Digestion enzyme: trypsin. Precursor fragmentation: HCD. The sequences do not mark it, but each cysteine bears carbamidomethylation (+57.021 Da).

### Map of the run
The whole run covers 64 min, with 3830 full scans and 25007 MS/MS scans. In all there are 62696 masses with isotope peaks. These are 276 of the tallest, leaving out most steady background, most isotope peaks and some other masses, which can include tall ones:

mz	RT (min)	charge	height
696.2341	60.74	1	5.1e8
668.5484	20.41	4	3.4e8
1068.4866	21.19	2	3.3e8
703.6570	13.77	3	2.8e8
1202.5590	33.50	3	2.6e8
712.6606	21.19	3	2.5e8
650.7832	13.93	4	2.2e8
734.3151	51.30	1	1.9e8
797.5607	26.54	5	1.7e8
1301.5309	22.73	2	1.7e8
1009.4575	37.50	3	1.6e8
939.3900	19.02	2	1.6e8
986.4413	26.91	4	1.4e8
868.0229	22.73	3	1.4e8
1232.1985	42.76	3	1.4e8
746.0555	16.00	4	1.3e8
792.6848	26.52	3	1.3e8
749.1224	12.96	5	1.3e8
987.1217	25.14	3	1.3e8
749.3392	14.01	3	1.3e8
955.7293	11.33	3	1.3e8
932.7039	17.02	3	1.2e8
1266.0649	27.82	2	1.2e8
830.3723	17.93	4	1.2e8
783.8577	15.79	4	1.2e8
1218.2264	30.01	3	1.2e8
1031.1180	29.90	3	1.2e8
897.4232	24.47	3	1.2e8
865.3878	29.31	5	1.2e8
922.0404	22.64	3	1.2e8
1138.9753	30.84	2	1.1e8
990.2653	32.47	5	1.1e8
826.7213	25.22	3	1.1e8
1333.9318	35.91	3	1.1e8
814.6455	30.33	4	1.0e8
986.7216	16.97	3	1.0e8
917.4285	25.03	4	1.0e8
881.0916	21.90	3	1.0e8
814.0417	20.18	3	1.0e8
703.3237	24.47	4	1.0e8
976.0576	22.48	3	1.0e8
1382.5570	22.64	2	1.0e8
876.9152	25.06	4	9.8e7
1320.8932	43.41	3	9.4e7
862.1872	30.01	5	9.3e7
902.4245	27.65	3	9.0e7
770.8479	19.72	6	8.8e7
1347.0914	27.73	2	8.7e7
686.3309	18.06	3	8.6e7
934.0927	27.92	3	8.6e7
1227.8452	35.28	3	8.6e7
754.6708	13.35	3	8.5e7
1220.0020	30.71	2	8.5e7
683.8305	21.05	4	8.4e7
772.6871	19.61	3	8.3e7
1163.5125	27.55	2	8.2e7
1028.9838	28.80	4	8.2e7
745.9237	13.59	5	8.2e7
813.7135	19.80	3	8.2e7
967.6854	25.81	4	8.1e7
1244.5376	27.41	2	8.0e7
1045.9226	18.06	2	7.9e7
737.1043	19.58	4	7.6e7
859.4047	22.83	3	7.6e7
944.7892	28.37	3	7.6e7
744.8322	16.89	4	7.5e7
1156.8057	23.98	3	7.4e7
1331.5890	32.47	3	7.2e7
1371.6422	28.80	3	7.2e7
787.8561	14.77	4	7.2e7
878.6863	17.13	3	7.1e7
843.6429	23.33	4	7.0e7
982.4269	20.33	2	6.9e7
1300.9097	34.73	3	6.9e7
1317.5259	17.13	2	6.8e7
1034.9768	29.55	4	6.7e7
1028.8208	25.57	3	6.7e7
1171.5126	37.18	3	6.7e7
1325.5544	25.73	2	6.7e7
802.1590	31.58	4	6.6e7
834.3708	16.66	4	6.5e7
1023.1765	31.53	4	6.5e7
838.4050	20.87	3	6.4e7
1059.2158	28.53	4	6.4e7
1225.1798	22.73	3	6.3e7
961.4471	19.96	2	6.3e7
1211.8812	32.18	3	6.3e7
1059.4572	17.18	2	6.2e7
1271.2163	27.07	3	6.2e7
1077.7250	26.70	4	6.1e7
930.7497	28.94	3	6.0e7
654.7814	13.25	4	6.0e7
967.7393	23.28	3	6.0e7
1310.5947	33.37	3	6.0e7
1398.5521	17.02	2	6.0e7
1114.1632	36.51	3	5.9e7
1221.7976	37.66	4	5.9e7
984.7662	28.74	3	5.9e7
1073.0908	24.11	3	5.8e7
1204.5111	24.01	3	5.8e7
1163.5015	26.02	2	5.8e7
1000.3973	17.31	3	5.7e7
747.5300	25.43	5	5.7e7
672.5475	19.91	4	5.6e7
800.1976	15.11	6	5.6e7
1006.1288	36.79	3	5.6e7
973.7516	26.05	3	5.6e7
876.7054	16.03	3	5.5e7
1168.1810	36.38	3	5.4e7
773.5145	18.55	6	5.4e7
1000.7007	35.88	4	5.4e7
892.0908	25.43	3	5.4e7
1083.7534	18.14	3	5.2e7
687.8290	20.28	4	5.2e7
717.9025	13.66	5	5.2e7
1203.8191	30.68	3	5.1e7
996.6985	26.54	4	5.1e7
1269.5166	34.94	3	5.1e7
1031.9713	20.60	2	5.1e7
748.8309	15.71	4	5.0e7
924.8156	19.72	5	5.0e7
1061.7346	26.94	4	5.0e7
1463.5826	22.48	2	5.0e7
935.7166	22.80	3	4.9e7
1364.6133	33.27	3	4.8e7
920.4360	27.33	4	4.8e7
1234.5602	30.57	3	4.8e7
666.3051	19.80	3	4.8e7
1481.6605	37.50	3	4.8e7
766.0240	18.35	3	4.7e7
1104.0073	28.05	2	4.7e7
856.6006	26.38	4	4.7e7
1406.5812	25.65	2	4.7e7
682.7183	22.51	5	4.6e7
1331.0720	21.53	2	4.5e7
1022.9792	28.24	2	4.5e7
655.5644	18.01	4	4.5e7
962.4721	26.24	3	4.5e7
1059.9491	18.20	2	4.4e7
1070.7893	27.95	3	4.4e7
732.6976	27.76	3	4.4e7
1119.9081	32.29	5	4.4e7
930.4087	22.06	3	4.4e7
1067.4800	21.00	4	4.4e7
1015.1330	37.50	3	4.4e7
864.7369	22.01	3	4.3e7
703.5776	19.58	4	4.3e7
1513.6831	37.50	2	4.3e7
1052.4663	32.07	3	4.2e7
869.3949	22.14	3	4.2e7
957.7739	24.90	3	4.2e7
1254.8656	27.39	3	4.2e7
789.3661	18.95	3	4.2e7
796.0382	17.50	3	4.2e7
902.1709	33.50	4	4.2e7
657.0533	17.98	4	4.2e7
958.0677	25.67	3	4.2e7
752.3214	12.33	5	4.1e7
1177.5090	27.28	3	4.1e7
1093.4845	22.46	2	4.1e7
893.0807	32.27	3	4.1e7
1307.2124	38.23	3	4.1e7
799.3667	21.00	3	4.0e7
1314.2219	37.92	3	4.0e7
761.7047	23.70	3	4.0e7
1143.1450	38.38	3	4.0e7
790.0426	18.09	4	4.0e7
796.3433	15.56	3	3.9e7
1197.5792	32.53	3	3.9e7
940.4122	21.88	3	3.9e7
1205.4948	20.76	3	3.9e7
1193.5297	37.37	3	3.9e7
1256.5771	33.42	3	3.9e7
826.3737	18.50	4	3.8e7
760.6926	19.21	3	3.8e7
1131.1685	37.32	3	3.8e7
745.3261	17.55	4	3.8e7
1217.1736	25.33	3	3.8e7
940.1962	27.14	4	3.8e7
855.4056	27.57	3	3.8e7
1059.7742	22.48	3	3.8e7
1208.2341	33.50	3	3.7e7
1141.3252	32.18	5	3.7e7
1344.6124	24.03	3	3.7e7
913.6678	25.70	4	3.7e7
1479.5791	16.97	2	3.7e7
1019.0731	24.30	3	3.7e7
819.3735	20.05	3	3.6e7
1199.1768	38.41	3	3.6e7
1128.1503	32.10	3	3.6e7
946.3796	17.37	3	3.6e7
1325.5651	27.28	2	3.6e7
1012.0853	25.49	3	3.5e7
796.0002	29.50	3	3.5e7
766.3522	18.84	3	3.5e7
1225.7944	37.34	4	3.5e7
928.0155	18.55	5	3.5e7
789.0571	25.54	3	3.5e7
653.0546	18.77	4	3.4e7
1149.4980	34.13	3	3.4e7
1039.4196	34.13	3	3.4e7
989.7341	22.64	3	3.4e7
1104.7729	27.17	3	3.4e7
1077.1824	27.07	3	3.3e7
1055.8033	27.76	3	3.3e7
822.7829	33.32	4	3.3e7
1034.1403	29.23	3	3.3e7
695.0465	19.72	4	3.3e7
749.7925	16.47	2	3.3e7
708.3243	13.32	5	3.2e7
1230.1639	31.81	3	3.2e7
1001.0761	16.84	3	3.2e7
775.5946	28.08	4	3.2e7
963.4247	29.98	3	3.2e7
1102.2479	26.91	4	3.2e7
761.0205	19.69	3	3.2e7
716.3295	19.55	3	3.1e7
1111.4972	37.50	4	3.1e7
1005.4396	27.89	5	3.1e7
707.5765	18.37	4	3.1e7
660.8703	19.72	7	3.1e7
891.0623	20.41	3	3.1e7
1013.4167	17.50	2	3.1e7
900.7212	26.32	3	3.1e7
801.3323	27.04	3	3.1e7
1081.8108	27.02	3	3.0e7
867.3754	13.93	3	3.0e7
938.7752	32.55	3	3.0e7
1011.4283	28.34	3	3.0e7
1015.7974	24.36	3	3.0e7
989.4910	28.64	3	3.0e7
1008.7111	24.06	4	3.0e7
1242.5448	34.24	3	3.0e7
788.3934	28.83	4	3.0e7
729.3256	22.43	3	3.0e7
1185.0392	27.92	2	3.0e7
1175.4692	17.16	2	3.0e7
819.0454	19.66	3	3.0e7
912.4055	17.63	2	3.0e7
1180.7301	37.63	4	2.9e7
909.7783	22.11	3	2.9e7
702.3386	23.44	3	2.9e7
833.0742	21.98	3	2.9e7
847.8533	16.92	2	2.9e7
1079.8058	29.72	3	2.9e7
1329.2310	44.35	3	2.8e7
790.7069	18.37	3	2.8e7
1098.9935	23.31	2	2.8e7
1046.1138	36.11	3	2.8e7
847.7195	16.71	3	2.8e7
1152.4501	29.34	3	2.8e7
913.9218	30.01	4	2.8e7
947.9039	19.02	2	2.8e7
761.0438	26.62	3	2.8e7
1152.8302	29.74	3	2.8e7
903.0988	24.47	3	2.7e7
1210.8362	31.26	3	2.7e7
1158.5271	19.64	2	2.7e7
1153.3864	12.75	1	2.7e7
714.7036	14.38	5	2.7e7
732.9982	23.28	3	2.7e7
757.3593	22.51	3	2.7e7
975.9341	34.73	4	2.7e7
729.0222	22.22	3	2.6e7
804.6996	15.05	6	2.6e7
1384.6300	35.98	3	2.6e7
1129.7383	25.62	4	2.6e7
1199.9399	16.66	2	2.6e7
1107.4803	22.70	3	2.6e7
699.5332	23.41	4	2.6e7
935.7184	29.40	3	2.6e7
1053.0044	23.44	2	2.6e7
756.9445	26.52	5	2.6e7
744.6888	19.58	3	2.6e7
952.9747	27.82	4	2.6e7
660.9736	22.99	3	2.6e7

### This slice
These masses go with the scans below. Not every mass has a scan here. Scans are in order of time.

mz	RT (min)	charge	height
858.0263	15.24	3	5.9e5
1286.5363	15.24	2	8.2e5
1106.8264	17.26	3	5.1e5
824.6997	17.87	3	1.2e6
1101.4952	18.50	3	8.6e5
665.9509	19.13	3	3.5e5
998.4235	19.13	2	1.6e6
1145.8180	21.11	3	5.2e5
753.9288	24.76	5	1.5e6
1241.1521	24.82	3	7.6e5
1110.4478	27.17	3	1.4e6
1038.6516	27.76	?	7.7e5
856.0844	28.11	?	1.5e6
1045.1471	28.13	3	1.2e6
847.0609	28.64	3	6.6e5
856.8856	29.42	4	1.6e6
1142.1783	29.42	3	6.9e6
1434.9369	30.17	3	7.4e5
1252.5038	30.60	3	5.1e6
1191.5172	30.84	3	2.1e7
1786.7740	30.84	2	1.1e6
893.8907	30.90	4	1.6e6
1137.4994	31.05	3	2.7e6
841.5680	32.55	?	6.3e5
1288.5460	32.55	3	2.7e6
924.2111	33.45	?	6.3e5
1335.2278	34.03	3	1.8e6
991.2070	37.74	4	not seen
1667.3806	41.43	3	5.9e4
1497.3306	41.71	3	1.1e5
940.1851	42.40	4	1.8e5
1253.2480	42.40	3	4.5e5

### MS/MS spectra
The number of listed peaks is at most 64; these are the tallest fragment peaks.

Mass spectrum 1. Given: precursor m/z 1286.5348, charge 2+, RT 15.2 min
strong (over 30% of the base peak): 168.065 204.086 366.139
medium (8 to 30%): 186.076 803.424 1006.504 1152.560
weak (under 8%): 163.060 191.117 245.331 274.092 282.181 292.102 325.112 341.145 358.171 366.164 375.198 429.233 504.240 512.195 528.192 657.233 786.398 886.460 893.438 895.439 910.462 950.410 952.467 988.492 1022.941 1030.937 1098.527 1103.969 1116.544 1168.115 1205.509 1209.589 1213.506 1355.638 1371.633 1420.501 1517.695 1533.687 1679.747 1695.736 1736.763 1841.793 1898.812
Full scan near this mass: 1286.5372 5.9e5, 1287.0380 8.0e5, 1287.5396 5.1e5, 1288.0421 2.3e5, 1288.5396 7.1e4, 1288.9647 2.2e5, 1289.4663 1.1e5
What it could be: {"LSVENNK, glycosylated (about 1769 Da of glycan, composition uncertain)": "fairly high, 90%"}
Fragment matches:
oxonium HexNAc-2H2O	168.065
oxonium HexNAc-H2O	186.076
oxonium HexNAc	204.086
b3-H2O	282.181
y3-NH3	358.171
oxonium HexHexNAc	366.139
y3	375.198
b4	429.233
y4	504.240
oxonium HexHexNAcFuc	512.195
oxonium Hex2HexNAc	528.192
Y0	803.424
Y1	1006.504
Y1+Fuc	1152.560
Y2	1209.589
Y2+Fuc	1355.638
Y3	1371.633
Y4	1533.687
Y5	1695.736

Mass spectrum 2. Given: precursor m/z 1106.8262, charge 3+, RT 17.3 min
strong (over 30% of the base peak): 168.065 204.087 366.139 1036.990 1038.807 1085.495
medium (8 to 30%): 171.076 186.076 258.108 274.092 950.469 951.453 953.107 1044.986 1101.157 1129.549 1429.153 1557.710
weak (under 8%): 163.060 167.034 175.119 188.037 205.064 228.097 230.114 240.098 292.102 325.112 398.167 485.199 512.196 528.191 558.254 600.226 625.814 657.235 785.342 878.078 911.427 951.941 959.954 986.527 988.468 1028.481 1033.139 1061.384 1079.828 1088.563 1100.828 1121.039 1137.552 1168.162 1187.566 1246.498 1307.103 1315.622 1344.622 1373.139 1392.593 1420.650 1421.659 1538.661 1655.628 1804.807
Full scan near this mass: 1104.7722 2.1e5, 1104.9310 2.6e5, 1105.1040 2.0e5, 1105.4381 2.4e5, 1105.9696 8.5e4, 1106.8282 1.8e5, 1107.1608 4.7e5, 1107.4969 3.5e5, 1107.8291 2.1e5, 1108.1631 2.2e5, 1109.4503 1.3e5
What it could be: {"GM(+15.99)P(+15.99)GSP(+15.99)GGP(+15.99)GSDGKPGPP(+15.99)GSQGESGRP(+15.99)GPP(+15.99)GPSGPR": "very low, 30%"}
Fragment matches:
y1	175.119
b2	205.064
P(+15.99)GG internal	228.097
P(+15.99)GS-H2O internal	240.098
P(+15.99)GS internal	258.108
b5-CH4SO	398.167
P(+15.99)GSP(+15.99)GG internal	485.199
P(+15.99)GSDGK internal	558.254
y13^2	625.814
y19^2	911.427
y10	950.469
y20^2	959.954
y21^2	988.468
y22-NH3^2	1028.481
y22^2	1036.990
y34^3	1038.807
b12	1061.384
precursor-CH4SO^3	1085.495
y11-H2O	1088.563
precursor-H2O^3	1100.828
precursor-NH3^3	1101.157
y24-NH3^2	1121.039
y24^2	1129.549
b14	1246.498
y28-NH3^2	1307.103
y28^2	1315.622
y31-NH3^2	1420.650
y31^2	1429.153
y34^2	1557.710
y19-NH3	1804.807

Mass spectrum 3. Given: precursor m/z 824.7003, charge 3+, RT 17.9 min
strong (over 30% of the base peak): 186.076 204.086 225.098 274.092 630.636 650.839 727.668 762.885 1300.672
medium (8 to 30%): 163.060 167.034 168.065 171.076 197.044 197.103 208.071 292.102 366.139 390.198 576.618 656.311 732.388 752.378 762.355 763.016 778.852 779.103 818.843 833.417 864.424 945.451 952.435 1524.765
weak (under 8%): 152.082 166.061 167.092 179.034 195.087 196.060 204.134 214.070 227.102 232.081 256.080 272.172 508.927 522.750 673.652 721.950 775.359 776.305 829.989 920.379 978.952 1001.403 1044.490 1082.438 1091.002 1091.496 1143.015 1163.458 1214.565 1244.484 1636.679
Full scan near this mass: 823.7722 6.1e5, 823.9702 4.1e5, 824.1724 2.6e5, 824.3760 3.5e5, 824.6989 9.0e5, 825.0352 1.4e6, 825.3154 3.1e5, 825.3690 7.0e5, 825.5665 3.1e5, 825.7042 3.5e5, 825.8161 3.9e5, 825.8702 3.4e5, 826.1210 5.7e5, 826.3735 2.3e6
What it could be: unknown

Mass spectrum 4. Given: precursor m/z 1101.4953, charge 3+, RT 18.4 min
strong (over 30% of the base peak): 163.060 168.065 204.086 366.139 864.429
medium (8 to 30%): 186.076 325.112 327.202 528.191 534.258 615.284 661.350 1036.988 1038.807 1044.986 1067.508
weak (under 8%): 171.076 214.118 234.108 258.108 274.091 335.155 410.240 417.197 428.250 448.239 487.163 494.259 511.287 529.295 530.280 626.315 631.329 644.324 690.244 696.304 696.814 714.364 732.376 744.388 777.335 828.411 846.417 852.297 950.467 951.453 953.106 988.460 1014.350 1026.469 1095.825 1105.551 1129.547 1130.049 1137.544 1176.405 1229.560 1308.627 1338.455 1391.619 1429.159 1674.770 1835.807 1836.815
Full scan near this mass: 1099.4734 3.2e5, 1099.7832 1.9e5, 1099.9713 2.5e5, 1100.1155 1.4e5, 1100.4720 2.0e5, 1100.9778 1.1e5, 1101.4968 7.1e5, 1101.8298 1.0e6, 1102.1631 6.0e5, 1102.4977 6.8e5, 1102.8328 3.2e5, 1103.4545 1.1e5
What it could be: {"GMP(+15.99)GSP(+15.99)GGP(+15.99)GSDGKPGPP(+15.99)GSQGESGRP(+15.99)GPP(+15.99)GPSGPR": "very low, 30%"}
Fragment matches:
y10	950.467
y21^2	988.460
y22^2	1036.988
y34^3	1038.807
precursor-NH3^3	1095.825
y24^2	1129.547
y24^2 iso1	1130.049
y31^2	1429.159

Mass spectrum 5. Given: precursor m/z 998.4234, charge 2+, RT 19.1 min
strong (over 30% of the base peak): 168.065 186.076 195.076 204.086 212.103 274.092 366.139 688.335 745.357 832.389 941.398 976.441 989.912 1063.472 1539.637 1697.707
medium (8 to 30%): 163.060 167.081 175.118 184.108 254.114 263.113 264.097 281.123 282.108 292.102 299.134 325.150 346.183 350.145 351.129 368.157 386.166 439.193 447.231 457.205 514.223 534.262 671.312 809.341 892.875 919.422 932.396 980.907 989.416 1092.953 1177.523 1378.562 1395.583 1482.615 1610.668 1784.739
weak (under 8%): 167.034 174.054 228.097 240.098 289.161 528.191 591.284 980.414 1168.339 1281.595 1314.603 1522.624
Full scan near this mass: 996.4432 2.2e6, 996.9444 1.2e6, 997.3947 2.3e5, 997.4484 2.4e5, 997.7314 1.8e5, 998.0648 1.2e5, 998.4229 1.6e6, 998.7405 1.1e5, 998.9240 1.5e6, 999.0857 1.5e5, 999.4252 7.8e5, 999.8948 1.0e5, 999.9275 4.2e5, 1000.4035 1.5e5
What it could be: {"NPSSAGSW(+31.99)NSGSSGPGSTGNR": "fairly high, 90%"}
Fragment matches:
y1	175.118
a2	184.108
b2-NH3	195.076
b2	212.103
b3-H2O	281.123
b3-NH3	282.108
y2	289.161
b3	299.134
y3	346.183
b4-H2O	368.157
b4	386.166
b5-H2O	439.193
y4	447.231
b5	457.205
b6	514.223
y5	534.262
y6	591.284
y7-NH3	671.312
y7	688.335
y8	745.357
y9	832.389
y19^2	892.875
y10	919.422
y20-H2O^2	932.396
y20^2	941.398
y11	976.441
precursor-H2O^2	989.416
precursor-NH3^2	989.912
y12	1063.472
y13	1177.523
y14-NH3	1378.562
y14	1395.583
y15	1482.615
y16-NH3	1522.624
y16	1539.637
y17	1610.668
y18	1697.707
y19	1784.739

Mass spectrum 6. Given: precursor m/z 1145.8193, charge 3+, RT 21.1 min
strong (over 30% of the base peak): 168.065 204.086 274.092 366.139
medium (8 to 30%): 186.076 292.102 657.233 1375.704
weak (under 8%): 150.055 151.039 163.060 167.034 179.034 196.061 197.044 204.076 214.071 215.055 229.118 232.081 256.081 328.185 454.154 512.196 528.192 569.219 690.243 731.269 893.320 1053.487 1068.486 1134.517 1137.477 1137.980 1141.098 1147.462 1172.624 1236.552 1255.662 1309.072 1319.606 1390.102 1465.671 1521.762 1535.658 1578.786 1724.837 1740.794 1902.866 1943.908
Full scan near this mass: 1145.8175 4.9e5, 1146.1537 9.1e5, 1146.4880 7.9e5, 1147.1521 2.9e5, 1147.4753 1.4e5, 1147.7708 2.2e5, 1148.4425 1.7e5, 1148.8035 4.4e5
What it could be: {"DLVVQQAGTN(+2262.81)K": "fairly high, 90%"}
Fragment matches:
oxonium HexNAc-2H2O	168.065
oxonium HexNAc-H2O	186.076
oxonium HexNAc	204.086
b2	229.118
oxonium NeuAc-H2O	274.092
oxonium NeuAc	292.102
b3	328.185
oxonium HexHexNAc	366.139
oxonium HexHexNAcFuc	512.196
oxonium Hex2HexNAc	528.192
oxonium HexHexNAcNeuAc	657.233
Y0	1172.624
Y1	1375.704
Y1+Fuc	1521.762
Y2	1578.786
Y2+Fuc	1724.837
Y4	1902.866

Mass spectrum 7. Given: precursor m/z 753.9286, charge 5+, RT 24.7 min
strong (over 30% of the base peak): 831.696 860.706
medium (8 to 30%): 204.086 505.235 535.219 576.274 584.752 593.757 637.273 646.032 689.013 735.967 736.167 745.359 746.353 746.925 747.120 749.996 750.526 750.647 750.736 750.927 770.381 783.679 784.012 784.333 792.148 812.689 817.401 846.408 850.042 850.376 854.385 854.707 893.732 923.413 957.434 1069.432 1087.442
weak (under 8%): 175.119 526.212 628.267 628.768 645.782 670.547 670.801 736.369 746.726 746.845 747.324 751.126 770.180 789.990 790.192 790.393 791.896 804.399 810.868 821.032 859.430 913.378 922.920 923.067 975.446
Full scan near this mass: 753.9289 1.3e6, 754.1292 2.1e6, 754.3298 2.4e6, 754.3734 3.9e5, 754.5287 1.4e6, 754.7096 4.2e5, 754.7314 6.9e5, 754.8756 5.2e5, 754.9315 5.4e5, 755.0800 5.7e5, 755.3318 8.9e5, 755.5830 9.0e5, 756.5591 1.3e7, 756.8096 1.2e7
What it could be: {"ASSRRGSDASDFDLLETQ(+0.98)SACSDTSESSAAGGQGNSR": "low, 45%", "ASSRRGSDASDFDLLETQSACSDTSESSAAGGQGNSR at M+1": "very low, 10%"}
A deamidated peptide is hard to tell from a heavier isotope of the unmodified one.
Fragment matches for the leading candidate:
y1	175.119
y14-H2O^2	645.782
y8	746.353
precursor-NH3^5	750.526
b8	817.401
b16^2	854.385
b10-H2O	957.434
b10	975.446

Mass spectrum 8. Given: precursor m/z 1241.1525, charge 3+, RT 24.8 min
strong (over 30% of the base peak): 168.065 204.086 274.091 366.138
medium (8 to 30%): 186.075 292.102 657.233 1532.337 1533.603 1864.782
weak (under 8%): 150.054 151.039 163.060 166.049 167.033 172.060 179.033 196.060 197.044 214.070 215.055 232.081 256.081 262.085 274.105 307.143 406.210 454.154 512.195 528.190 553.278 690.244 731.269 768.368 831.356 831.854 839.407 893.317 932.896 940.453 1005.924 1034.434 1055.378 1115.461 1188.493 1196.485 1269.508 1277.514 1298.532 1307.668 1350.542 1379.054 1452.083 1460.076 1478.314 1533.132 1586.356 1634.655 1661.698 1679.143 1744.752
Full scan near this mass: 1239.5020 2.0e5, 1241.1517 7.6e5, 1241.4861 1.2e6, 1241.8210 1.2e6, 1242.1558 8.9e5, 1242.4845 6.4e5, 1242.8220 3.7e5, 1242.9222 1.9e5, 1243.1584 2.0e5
What it could be: {"TCVSN(+2059.73)CTASQFVCK": "fairly high, 90%"}
Fragment matches:
oxonium HexNAc-2H2O	168.065
oxonium HexNAc-H2O	186.075
oxonium HexNAc	204.086
b2	262.085
oxonium NeuAc-H2O	274.091
oxonium NeuAc	292.102
y2	307.143
oxonium HexHexNAc	366.138
y3	406.210
oxonium HexHexNAcFuc	512.195
oxonium Hex2HexNAc	528.190
y4	553.278
oxonium HexHexNAcNeuAc	657.233
y6	768.368
Y0^2	831.356
Y0^2 iso1	831.854
y7	839.407
Y1^2	932.896
y8	940.453
Y1+Fuc^2	1005.924
Y2^2	1034.434
Y3^2	1115.461
Y4^2	1196.485
Y5^2	1277.514
Y0	1661.698
Y1	1864.782

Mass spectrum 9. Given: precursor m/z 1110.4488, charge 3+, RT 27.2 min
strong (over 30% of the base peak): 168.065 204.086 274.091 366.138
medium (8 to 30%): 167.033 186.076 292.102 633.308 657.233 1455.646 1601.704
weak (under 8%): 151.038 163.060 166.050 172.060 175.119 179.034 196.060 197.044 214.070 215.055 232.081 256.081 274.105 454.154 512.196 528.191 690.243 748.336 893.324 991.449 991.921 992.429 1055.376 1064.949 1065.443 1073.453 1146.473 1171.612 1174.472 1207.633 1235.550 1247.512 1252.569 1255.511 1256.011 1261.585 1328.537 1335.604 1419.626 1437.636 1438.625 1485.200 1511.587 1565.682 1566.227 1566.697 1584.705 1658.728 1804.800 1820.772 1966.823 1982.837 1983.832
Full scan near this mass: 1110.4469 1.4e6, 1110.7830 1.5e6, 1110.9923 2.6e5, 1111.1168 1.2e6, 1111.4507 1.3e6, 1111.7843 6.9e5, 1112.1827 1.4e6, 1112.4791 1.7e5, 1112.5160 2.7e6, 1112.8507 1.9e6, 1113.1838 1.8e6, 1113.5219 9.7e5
What it could be: {"NFTAADWGQSR carrying about 2077 Da of N-glycan of unsettled composition": "fairly high, 90%"}
Fragment matches:
oxonium HexNAc-2H2O	168.065
y1	175.119
oxonium HexNAc-H2O	186.076
oxonium HexNAc	204.086
oxonium HexHexNAc	366.138
oxonium HexHexNAcFuc	512.196
oxonium Hex2HexNAc	528.191
y5	633.308
y6	748.336
y9	991.449
Y4^2	991.921
Y4^2 iso1	992.429
Y0	1252.569
Y1	1455.646
Y1+Fuc	1601.704
Y2	1658.728
Y2+Fuc	1804.800
Y3	1820.772
Y4	1982.837
Y4 iso1	1983.832

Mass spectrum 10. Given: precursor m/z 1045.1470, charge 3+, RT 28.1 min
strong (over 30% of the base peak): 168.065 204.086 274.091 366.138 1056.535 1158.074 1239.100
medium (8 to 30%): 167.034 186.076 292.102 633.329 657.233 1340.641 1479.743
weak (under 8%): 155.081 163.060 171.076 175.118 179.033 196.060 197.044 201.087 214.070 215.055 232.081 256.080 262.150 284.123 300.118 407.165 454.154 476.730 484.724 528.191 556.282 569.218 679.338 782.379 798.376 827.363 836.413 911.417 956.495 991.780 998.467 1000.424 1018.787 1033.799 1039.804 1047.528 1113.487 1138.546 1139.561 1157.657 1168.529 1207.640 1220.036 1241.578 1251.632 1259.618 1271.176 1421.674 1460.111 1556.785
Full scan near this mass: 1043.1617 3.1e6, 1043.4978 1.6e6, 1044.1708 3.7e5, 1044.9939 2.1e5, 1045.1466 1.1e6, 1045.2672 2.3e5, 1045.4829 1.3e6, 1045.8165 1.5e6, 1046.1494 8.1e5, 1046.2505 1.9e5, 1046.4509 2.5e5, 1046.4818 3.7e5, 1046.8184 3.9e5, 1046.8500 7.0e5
What it could be: {"AEAGARPEENLILDAQATSR + O-linked sugar of composition HexNAc2Hex2NeuAc1 (+1021.360 Da) (site open)": "fairly high, 90%"}
Fragment matches:
oxonium HexNAc-2H2O	168.065
y1	175.118
oxonium HexNAc-H2O	186.076
b2	201.087
oxonium HexNAc	204.086
y2	262.150
oxonium NeuAc-H2O	274.091
oxonium NeuAc	292.102
oxonium HexHexNAc	366.138
oxonium Hex2HexNAc	528.191
b6	556.282
y6	633.329
oxonium HexHexNAcNeuAc	657.233
b8	782.379
b9	911.417
y18^2	956.495
Y0^2	1056.535
b11	1138.546
Y1^2	1158.074
b12	1251.632
b14	1479.743
y14	1556.785

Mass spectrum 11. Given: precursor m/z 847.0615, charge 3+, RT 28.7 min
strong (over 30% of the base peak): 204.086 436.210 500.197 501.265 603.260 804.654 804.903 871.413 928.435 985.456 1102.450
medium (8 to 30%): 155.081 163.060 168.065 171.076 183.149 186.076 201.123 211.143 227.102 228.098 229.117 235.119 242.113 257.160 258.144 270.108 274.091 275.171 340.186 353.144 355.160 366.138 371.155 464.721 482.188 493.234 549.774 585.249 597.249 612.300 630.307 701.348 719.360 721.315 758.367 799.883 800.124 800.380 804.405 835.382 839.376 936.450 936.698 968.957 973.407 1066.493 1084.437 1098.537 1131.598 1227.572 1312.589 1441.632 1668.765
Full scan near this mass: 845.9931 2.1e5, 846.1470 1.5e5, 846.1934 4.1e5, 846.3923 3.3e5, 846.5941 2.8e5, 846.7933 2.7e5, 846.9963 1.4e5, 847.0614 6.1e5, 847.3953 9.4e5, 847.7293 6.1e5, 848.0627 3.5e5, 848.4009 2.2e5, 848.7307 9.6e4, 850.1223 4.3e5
What it could be: {"VETGSEPGDTEPLELGGP(+15.99)GAEPEQK": "fairly high, 90%"}
Fragment matches:
PG internal	155.081
GP(+15.99) internal	171.076
PL-CO internal	183.149
a2	201.123
PL internal	211.143
EP internal	227.102
GGP(+15.99) internal	228.098
b2	229.117
P(+15.99)GA internal	242.113
y2-H2O	257.160
y2-NH3	258.144
PGD internal	270.108
y2	275.171
EPL internal	340.186
PEQ internal	355.160
GSEP internal	371.155
y8^2	436.210
y9^2	464.721
y10^2	493.234
PGDTE internal	500.197
y4	501.265
y11^2	549.774
b6-H2O	585.249
PGDTEP internal	597.249
b6	603.260
y5-H2O	612.300
y5	630.307
y6	701.348
y14^2	719.360
y7	758.367
y8	871.413
y9	928.435
y19^2	968.957
b10	973.407
y10	985.456
b11-H2O	1084.437
y11	1098.537
b11	1102.450
y12	1227.572
b13	1312.589
b14	1441.632
b17	1668.765

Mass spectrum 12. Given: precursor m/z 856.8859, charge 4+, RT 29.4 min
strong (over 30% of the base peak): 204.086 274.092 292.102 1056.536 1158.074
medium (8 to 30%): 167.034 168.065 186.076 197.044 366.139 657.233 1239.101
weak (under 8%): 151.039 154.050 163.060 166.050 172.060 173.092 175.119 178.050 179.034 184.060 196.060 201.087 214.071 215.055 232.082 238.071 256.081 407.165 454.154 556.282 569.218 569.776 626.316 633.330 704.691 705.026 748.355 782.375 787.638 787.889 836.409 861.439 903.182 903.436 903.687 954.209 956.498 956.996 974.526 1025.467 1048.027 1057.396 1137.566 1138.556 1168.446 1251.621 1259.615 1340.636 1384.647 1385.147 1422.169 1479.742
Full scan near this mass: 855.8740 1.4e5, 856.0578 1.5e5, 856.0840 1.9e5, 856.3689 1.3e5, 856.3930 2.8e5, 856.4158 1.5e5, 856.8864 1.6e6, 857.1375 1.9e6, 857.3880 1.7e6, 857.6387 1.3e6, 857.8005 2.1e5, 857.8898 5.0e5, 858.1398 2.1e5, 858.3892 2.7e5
What it could be: {"AEAGARPEENLILDAQATSR with O-linked sugar of composition HexNAc2Hex2NeuAc2 (+1312.455 Da); the site is not settled": "fairly high, 90%"}
Fragment matches:
oxonium HexNAc-2H2O	168.065
a2	173.092
y1	175.119
oxonium HexNAc-H2O	186.076
b2	201.087
oxonium HexNAc	204.086
oxonium NeuAc-H2O	274.092
oxonium NeuAc	292.102
oxonium HexHexNAc	366.139
b6	556.282
b11^2	569.776
b12^2	626.316
y6	633.330
oxonium HexHexNAcNeuAc	657.233
Y0^3	704.691
Y0^3 iso1	705.026
y7	748.355
b8	782.375
y8	861.439
y18^2	956.498
y18^2 iso1	956.996
y9	974.526
b10	1025.467
Y0^2	1056.536
b11	1138.556
Y1^2	1158.074
b12	1251.621
b14	1479.742

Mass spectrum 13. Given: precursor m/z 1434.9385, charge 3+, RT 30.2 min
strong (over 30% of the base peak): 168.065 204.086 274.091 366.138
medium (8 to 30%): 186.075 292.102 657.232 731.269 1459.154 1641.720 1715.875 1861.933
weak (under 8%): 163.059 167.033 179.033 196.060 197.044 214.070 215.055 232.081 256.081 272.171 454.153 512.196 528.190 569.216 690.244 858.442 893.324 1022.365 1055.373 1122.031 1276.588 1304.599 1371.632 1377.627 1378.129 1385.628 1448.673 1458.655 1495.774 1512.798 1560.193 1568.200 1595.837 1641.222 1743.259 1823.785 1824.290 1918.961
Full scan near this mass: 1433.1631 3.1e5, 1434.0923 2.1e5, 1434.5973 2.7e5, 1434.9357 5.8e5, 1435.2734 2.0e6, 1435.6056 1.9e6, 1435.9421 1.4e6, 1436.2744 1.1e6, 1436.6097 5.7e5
What it could be: no reliable match

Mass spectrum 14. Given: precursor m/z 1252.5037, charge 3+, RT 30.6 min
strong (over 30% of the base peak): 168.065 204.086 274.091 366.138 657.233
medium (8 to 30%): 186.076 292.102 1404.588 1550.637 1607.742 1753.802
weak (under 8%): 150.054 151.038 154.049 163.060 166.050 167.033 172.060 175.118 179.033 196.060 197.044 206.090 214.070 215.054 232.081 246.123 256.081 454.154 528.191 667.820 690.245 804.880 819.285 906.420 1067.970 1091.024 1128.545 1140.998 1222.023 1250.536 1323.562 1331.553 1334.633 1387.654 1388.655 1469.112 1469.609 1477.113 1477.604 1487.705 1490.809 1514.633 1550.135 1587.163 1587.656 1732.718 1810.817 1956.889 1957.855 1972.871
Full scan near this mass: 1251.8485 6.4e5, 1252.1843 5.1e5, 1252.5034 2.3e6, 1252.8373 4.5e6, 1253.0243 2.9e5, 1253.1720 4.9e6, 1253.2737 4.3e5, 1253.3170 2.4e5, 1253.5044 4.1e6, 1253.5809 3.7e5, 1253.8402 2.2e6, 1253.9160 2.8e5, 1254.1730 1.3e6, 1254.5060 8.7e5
What it could be: unknown

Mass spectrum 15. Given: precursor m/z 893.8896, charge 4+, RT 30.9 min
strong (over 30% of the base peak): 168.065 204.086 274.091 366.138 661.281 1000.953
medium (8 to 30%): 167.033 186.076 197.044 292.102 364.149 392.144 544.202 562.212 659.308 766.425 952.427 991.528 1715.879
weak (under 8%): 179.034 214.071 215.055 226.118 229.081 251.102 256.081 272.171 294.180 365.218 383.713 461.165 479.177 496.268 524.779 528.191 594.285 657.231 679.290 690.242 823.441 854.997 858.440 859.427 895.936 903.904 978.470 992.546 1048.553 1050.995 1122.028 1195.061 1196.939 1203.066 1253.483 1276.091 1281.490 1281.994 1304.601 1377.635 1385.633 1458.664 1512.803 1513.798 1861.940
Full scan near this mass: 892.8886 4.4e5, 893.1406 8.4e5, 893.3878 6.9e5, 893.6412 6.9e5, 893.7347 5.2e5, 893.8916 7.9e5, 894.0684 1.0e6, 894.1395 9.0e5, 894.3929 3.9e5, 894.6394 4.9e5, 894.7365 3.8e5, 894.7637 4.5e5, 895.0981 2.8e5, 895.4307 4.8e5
What it could be: unknown

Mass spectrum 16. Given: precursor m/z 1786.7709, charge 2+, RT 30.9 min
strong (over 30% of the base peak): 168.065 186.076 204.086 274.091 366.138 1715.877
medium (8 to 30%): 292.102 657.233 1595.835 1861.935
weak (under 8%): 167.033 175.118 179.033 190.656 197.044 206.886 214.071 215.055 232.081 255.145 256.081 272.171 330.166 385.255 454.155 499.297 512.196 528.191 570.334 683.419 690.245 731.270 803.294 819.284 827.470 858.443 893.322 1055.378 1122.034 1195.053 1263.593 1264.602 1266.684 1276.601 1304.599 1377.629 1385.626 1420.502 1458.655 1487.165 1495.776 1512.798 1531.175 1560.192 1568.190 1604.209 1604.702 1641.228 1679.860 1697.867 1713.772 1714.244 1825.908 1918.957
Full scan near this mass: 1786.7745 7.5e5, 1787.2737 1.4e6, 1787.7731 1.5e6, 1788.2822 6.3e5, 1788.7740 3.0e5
What it could be: {"ITDIEN(+2059.73)GSLANIPR": "fairly high, 90%"}
Fragment matches:
oxonium HexNAc-2H2O	168.065
y1	175.118
oxonium HexNAc-H2O	186.076
oxonium HexNAc	204.086
y2-NH3	255.145
y2	272.171
oxonium NeuAc-H2O	274.091
oxonium NeuAc	292.102
b3	330.166
oxonium HexHexNAc	366.138
y3	385.255
y4	499.297
oxonium HexHexNAcFuc	512.196
oxonium Hex2HexNAc	528.191
y5	570.334
oxonium HexHexNAcNeuAc	657.233
y6	683.419
y8	827.470
Y1^2	858.443
Y4^2	1122.034
Y0	1512.798
Y1	1715.877
Y1+Fuc	1861.935
Y2	1918.957

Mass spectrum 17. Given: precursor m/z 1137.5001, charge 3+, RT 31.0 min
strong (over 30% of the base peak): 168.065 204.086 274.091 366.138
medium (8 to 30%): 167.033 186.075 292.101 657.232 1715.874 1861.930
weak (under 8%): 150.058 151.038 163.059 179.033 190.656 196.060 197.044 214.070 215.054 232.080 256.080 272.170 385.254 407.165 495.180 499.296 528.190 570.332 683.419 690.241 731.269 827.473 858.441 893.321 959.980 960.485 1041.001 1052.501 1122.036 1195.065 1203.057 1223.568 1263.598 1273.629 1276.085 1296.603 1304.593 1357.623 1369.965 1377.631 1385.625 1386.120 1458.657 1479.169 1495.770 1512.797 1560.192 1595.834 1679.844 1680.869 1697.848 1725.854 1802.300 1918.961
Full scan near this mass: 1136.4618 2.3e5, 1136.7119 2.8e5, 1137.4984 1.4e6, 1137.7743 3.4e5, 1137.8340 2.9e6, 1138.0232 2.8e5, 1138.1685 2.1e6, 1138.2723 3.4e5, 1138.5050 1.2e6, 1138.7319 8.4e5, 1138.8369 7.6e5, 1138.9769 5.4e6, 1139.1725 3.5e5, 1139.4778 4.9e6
What it could be: {"ITDIEN(+1897.68)GSLANIPR": "fairly high, 90%"}
Fragment matches:
oxonium HexNAc-2H2O	168.065
oxonium HexNAc-H2O	186.075
oxonium HexNAc	204.086
y2	272.170
oxonium NeuAc-H2O	274.091
oxonium NeuAc	292.101
oxonium HexHexNAc	366.138
y3	385.254
y4	499.296
oxonium Hex2HexNAc	528.190
y5	570.332
oxonium HexHexNAcNeuAc	657.232
y6	683.419
y8	827.473
Y1^2	858.441
Y2^2	959.980
Y2^2 iso1	960.485
Y3^2	1041.001
Y4^2	1122.036
Y5^2	1203.057
Y0	1512.797
Y1	1715.874
Y1+Fuc	1861.930
Y2	1918.961

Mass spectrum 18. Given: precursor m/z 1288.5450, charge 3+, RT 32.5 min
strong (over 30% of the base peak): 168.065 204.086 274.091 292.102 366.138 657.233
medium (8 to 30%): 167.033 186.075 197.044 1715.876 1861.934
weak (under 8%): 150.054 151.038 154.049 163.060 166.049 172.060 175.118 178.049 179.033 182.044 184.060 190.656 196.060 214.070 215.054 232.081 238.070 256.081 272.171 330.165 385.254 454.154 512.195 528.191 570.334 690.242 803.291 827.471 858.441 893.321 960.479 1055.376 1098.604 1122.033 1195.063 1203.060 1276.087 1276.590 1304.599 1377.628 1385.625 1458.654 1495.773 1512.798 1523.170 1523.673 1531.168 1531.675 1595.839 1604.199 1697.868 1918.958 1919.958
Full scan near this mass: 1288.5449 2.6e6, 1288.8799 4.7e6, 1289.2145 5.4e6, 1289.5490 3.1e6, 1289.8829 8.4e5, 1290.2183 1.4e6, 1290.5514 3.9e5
What it could be: {"ITDIEN(+2350.83)GSLANIPR": "fairly high, 90%"}
Fragment matches:
oxonium HexNAc-2H2O	168.065
y1	175.118
oxonium HexNAc-H2O	186.075
oxonium HexNAc	204.086
y2	272.171
oxonium NeuAc-H2O	274.091
oxonium NeuAc	292.102
b3	330.165
oxonium HexHexNAc	366.138
y3	385.254
oxonium HexHexNAcFuc	512.195
oxonium Hex2HexNAc	528.191
y5	570.334
oxonium HexHexNAcNeuAc	657.233
y8	827.471
Y1^2	858.441
Y4^2	1122.033
Y5^2	1203.060
Y0	1512.798
Y1	1715.876
Y1+Fuc	1861.934
Y2	1918.958
Y2 iso1	1919.958

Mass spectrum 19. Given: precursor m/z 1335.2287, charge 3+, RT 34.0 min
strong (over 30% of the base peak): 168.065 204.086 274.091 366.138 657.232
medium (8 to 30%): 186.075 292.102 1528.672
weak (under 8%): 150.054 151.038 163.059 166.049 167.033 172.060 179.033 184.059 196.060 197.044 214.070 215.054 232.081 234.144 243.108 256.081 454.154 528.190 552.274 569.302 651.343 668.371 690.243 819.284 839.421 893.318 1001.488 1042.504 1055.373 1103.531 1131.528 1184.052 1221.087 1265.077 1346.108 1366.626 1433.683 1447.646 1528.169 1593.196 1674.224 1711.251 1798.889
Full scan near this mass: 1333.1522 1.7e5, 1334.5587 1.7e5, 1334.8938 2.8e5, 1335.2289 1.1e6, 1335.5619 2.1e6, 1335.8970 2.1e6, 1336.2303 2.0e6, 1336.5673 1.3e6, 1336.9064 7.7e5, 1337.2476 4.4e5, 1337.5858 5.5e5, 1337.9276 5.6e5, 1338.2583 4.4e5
What it could be: {"VNQNLVYESGSLN(+2204.77)FSK": "fairly high, 90%"}
Fragment matches:
oxonium HexNAc-2H2O	168.065
oxonium HexNAc-H2O	186.075
oxonium HexNAc	204.086
y2	234.144
NQ internal	243.108
oxonium NeuAc-H2O	274.091
oxonium NeuAc	292.102
oxonium HexHexNAc	366.138
oxonium Hex2HexNAc	528.190
b5-NH3	552.274
b5	569.302
b6-NH3	651.343
oxonium HexHexNAcNeuAc	657.232
b6	668.371
y8	839.421
Y1^2	1001.488
y10	1131.528
Y3^2	1184.052
Y4^2	1265.077
Y5^2	1346.108
Y0	1798.889

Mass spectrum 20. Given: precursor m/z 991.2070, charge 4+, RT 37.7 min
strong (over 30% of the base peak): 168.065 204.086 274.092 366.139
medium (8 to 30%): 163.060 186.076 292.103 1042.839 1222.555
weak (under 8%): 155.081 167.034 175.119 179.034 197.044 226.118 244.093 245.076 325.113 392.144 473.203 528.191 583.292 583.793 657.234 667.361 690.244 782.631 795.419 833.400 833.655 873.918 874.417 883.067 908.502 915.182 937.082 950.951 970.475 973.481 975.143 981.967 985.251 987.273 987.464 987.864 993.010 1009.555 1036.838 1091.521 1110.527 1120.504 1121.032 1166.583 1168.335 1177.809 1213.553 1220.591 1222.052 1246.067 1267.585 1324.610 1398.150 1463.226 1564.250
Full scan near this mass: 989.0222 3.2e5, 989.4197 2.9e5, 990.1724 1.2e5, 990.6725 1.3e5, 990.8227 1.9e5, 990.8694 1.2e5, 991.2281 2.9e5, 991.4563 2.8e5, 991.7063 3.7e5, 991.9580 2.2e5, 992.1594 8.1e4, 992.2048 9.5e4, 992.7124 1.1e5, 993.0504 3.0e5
What it could be: {"EDFVLTAAHCWGSNINVTLGAHNIQR carrying about 1038 Da of N-glycan of unsettled composition": "fairly high, 90%"}
Fragment matches:
oxonium HexNAc-2H2O	168.065
y1	175.119
oxonium HexNAc-H2O	186.076
oxonium HexNAc	204.086
b2	245.076
oxonium HexHexNAc	366.139
b3	392.144
b4-H2O	473.203
oxonium Hex2HexNAc	528.191
y5	667.361
y7	795.419
b24^3	874.417
y8	908.502
y17^2	970.475
Y0^3	975.143
y9	1009.555
Y1^3	1042.839
Y1+Fuc^3	1091.521
Y2^3	1110.527
b23-NH3^2	1246.067

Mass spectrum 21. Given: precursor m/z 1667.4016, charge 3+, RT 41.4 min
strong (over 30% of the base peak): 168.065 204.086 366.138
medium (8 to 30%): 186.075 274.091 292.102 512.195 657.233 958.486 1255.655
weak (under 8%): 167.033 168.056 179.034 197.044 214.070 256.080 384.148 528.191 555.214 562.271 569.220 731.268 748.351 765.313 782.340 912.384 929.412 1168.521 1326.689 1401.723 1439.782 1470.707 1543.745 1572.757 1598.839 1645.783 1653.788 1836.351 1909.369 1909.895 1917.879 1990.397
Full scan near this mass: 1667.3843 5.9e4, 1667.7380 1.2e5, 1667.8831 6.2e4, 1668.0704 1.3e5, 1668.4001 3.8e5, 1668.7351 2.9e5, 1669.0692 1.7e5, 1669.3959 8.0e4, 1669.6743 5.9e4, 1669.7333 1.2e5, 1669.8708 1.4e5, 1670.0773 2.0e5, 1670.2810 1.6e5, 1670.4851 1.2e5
What it could be: {"NPNNDQVFPN(+2262.81)GTLAPSIPIWGGSWR": "fairly high, 90%"}
Fragment matches:
oxonium HexNAc-2H2O	168.065
oxonium HexNAc-H2O	186.075
oxonium HexNAc	204.086
oxonium NeuAc-H2O	274.091
oxonium NeuAc	292.102
oxonium HexHexNAc	366.138
oxonium HexHexNAcFuc	512.195
oxonium Hex2HexNAc	528.191
b5	555.214
y5	562.271
oxonium HexHexNAcNeuAc	657.233
y6	748.351
b7-NH3	765.313
b7	782.340
b8-NH3	912.384
b8	929.412
y8	958.486
y11	1255.655
y12	1326.689
y13	1439.782
Y1^2	1470.707
Y1+Fuc^2	1543.745

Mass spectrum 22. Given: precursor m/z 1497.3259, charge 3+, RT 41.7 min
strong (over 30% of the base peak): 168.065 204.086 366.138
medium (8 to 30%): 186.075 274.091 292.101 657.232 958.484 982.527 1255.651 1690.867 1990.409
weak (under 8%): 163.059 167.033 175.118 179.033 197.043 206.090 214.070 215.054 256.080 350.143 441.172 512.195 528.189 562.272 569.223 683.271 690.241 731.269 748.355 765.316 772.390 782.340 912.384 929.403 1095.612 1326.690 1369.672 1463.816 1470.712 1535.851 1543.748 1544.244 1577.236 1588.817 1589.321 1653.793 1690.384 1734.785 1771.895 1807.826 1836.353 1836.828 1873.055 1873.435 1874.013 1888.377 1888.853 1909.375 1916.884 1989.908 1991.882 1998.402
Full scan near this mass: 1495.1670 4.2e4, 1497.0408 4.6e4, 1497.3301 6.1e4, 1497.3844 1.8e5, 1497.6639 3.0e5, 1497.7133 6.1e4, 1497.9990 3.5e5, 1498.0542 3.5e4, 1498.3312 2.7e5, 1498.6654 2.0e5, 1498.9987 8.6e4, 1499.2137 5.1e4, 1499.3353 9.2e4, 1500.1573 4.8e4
What it could be: {"NPNNDQVFPNGTLAPSIPIWGGSWR carrying about 1753 Da of N-glycan of unsettled composition": "fairly high, 90%"}
Fragment matches:
oxonium HexNAc-2H2O	168.065
y1	175.118
oxonium HexNAc-H2O	186.075
oxonium HexNAc	204.086
oxonium HexHexNAc	366.138
PNND internal	441.172
oxonium HexHexNAcFuc	512.195
oxonium Hex2HexNAc	528.189
y5	562.272
b6	683.271
y6	748.355
b7-NH3	765.316
b7	782.340
b8-NH3	912.384
b8	929.403
y8	958.484
y11	1255.651
y12	1326.690
Y1^2	1470.712
Y1+Fuc^2	1543.748
Y1+Fuc^2 iso1	1544.244

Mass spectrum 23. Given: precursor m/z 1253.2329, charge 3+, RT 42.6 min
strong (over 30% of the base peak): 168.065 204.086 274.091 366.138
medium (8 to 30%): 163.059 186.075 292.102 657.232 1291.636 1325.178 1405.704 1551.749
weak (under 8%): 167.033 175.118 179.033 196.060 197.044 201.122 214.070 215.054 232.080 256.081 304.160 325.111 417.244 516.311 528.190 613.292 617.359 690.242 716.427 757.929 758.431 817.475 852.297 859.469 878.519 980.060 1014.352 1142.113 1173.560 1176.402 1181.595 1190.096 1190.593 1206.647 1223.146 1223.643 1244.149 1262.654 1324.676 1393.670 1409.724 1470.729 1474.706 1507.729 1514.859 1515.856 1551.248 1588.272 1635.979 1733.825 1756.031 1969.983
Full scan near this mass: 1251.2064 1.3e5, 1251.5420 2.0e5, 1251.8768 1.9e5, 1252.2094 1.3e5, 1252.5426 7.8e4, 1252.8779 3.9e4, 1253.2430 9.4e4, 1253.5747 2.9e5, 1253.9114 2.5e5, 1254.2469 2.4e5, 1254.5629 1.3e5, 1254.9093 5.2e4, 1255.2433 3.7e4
What it could be: {"DLNGNVFQDAVFNQTVTVIER with an N-glycan of about 1378 Da, composition not settled": "fairly high, 90%"}
Fragment matches:
oxonium HexNAc-2H2O	168.065
y1	175.118
oxonium HexNAc-H2O	186.075
a2	201.122
oxonium HexNAc	204.086
y2	304.160
oxonium HexHexNAc	366.138
y3	417.244
y4	516.311
oxonium Hex2HexNAc	528.190
b6	613.292
y5	617.359
y6	716.427
y7	817.475
Y0^2	1190.096
Y0^2 iso1	1190.593
y10	1206.647
Y1^2	1291.636

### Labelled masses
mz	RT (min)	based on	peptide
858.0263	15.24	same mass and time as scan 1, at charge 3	LSVENNK plus an N-glycan near 1769 Da; its composition is open
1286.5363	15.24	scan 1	LSVENNK, glycosylated (about 1769 Da of glycan, composition uncertain)
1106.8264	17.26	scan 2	GM(+15.99)P(+15.99)GSP(+15.99)GGP(+15.99)GSDGKPGPP(+15.99)GSQGESGRP(+15.99)GPP(+15.99)GPSGPR (only a guess)
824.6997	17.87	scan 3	no label
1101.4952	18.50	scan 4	GMP(+15.99)GSP(+15.99)GGP(+15.99)GSDGKPGPP(+15.99)GSQGESGRP(+15.99)GPP(+15.99)GPSGPR (only a guess)
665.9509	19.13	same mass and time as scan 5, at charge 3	NPSSAGSW(+31.99)NSGSSGPGSTGNR
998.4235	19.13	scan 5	NPSSAGSW(+31.99)NSGSSGPGSTGNR
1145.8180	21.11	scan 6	DLVVQQAGTN(+2262.81)K
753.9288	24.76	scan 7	ASSRRGSDASDFDLLETQ(+0.98)SACSDTSESSAAGGQGNSR (only a guess)
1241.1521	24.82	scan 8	TCVSN(+2059.73)CTASQFVCK
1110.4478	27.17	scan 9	NFTAADWGQSR with an N-glycan of about 2077 Da, composition not settled
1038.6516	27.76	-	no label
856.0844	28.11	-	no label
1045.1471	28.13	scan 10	AEAGARPEENLILDAQATSR + O-linked sugar of composition HexNAc2Hex2NeuAc1 (+1021.360 Da) (site open)
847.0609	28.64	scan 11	VETGSEPGDTEPLELGGP(+15.99)GAEPEQK
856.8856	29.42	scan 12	AEAGARPEENLILDAQATSR + O-linked sugar of composition HexNAc2Hex2NeuAc2 (+1312.455 Da) (site open)
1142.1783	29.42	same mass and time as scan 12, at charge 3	AEAGARPEENLILDAQATSR with O-linked sugar of composition HexNAc2Hex2NeuAc2 (+1312.455 Da) (unlocalised)
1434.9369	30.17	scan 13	no label
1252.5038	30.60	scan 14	no label
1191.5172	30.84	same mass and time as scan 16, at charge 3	ITDIEN(+2059.73)GSLANIPR
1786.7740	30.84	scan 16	ITDIEN(+2059.73)GSLANIPR
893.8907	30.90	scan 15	no label
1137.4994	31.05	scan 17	ITDIEN(+1897.68)GSLANIPR
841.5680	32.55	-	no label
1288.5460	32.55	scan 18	ITDIEN(+2350.83)GSLANIPR
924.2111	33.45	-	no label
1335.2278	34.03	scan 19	VNQNLVYESGSLN(+2204.77)FSK
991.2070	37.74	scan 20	EDFVLTAAHCWGSNINVTLGAHNIQR carrying about 1038 Da of N-glycan of unsettled composition
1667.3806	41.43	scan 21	NPNNDQVFPN(+2262.81)GTLAPSIPIWGGSWR
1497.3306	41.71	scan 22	NPNNDQVFPNGTLAPSIPIWGGSWR carrying about 1753 Da of N-glycan of unsettled composition
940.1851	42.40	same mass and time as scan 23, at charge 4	DLNGNVFQDAVFNQTVTVIER plus an N-glycan near 1378 Da; its composition is open
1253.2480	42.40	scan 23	DLNGNVFQDAVFNQTVTVIER plus an N-glycan near 1378 Da; its composition is open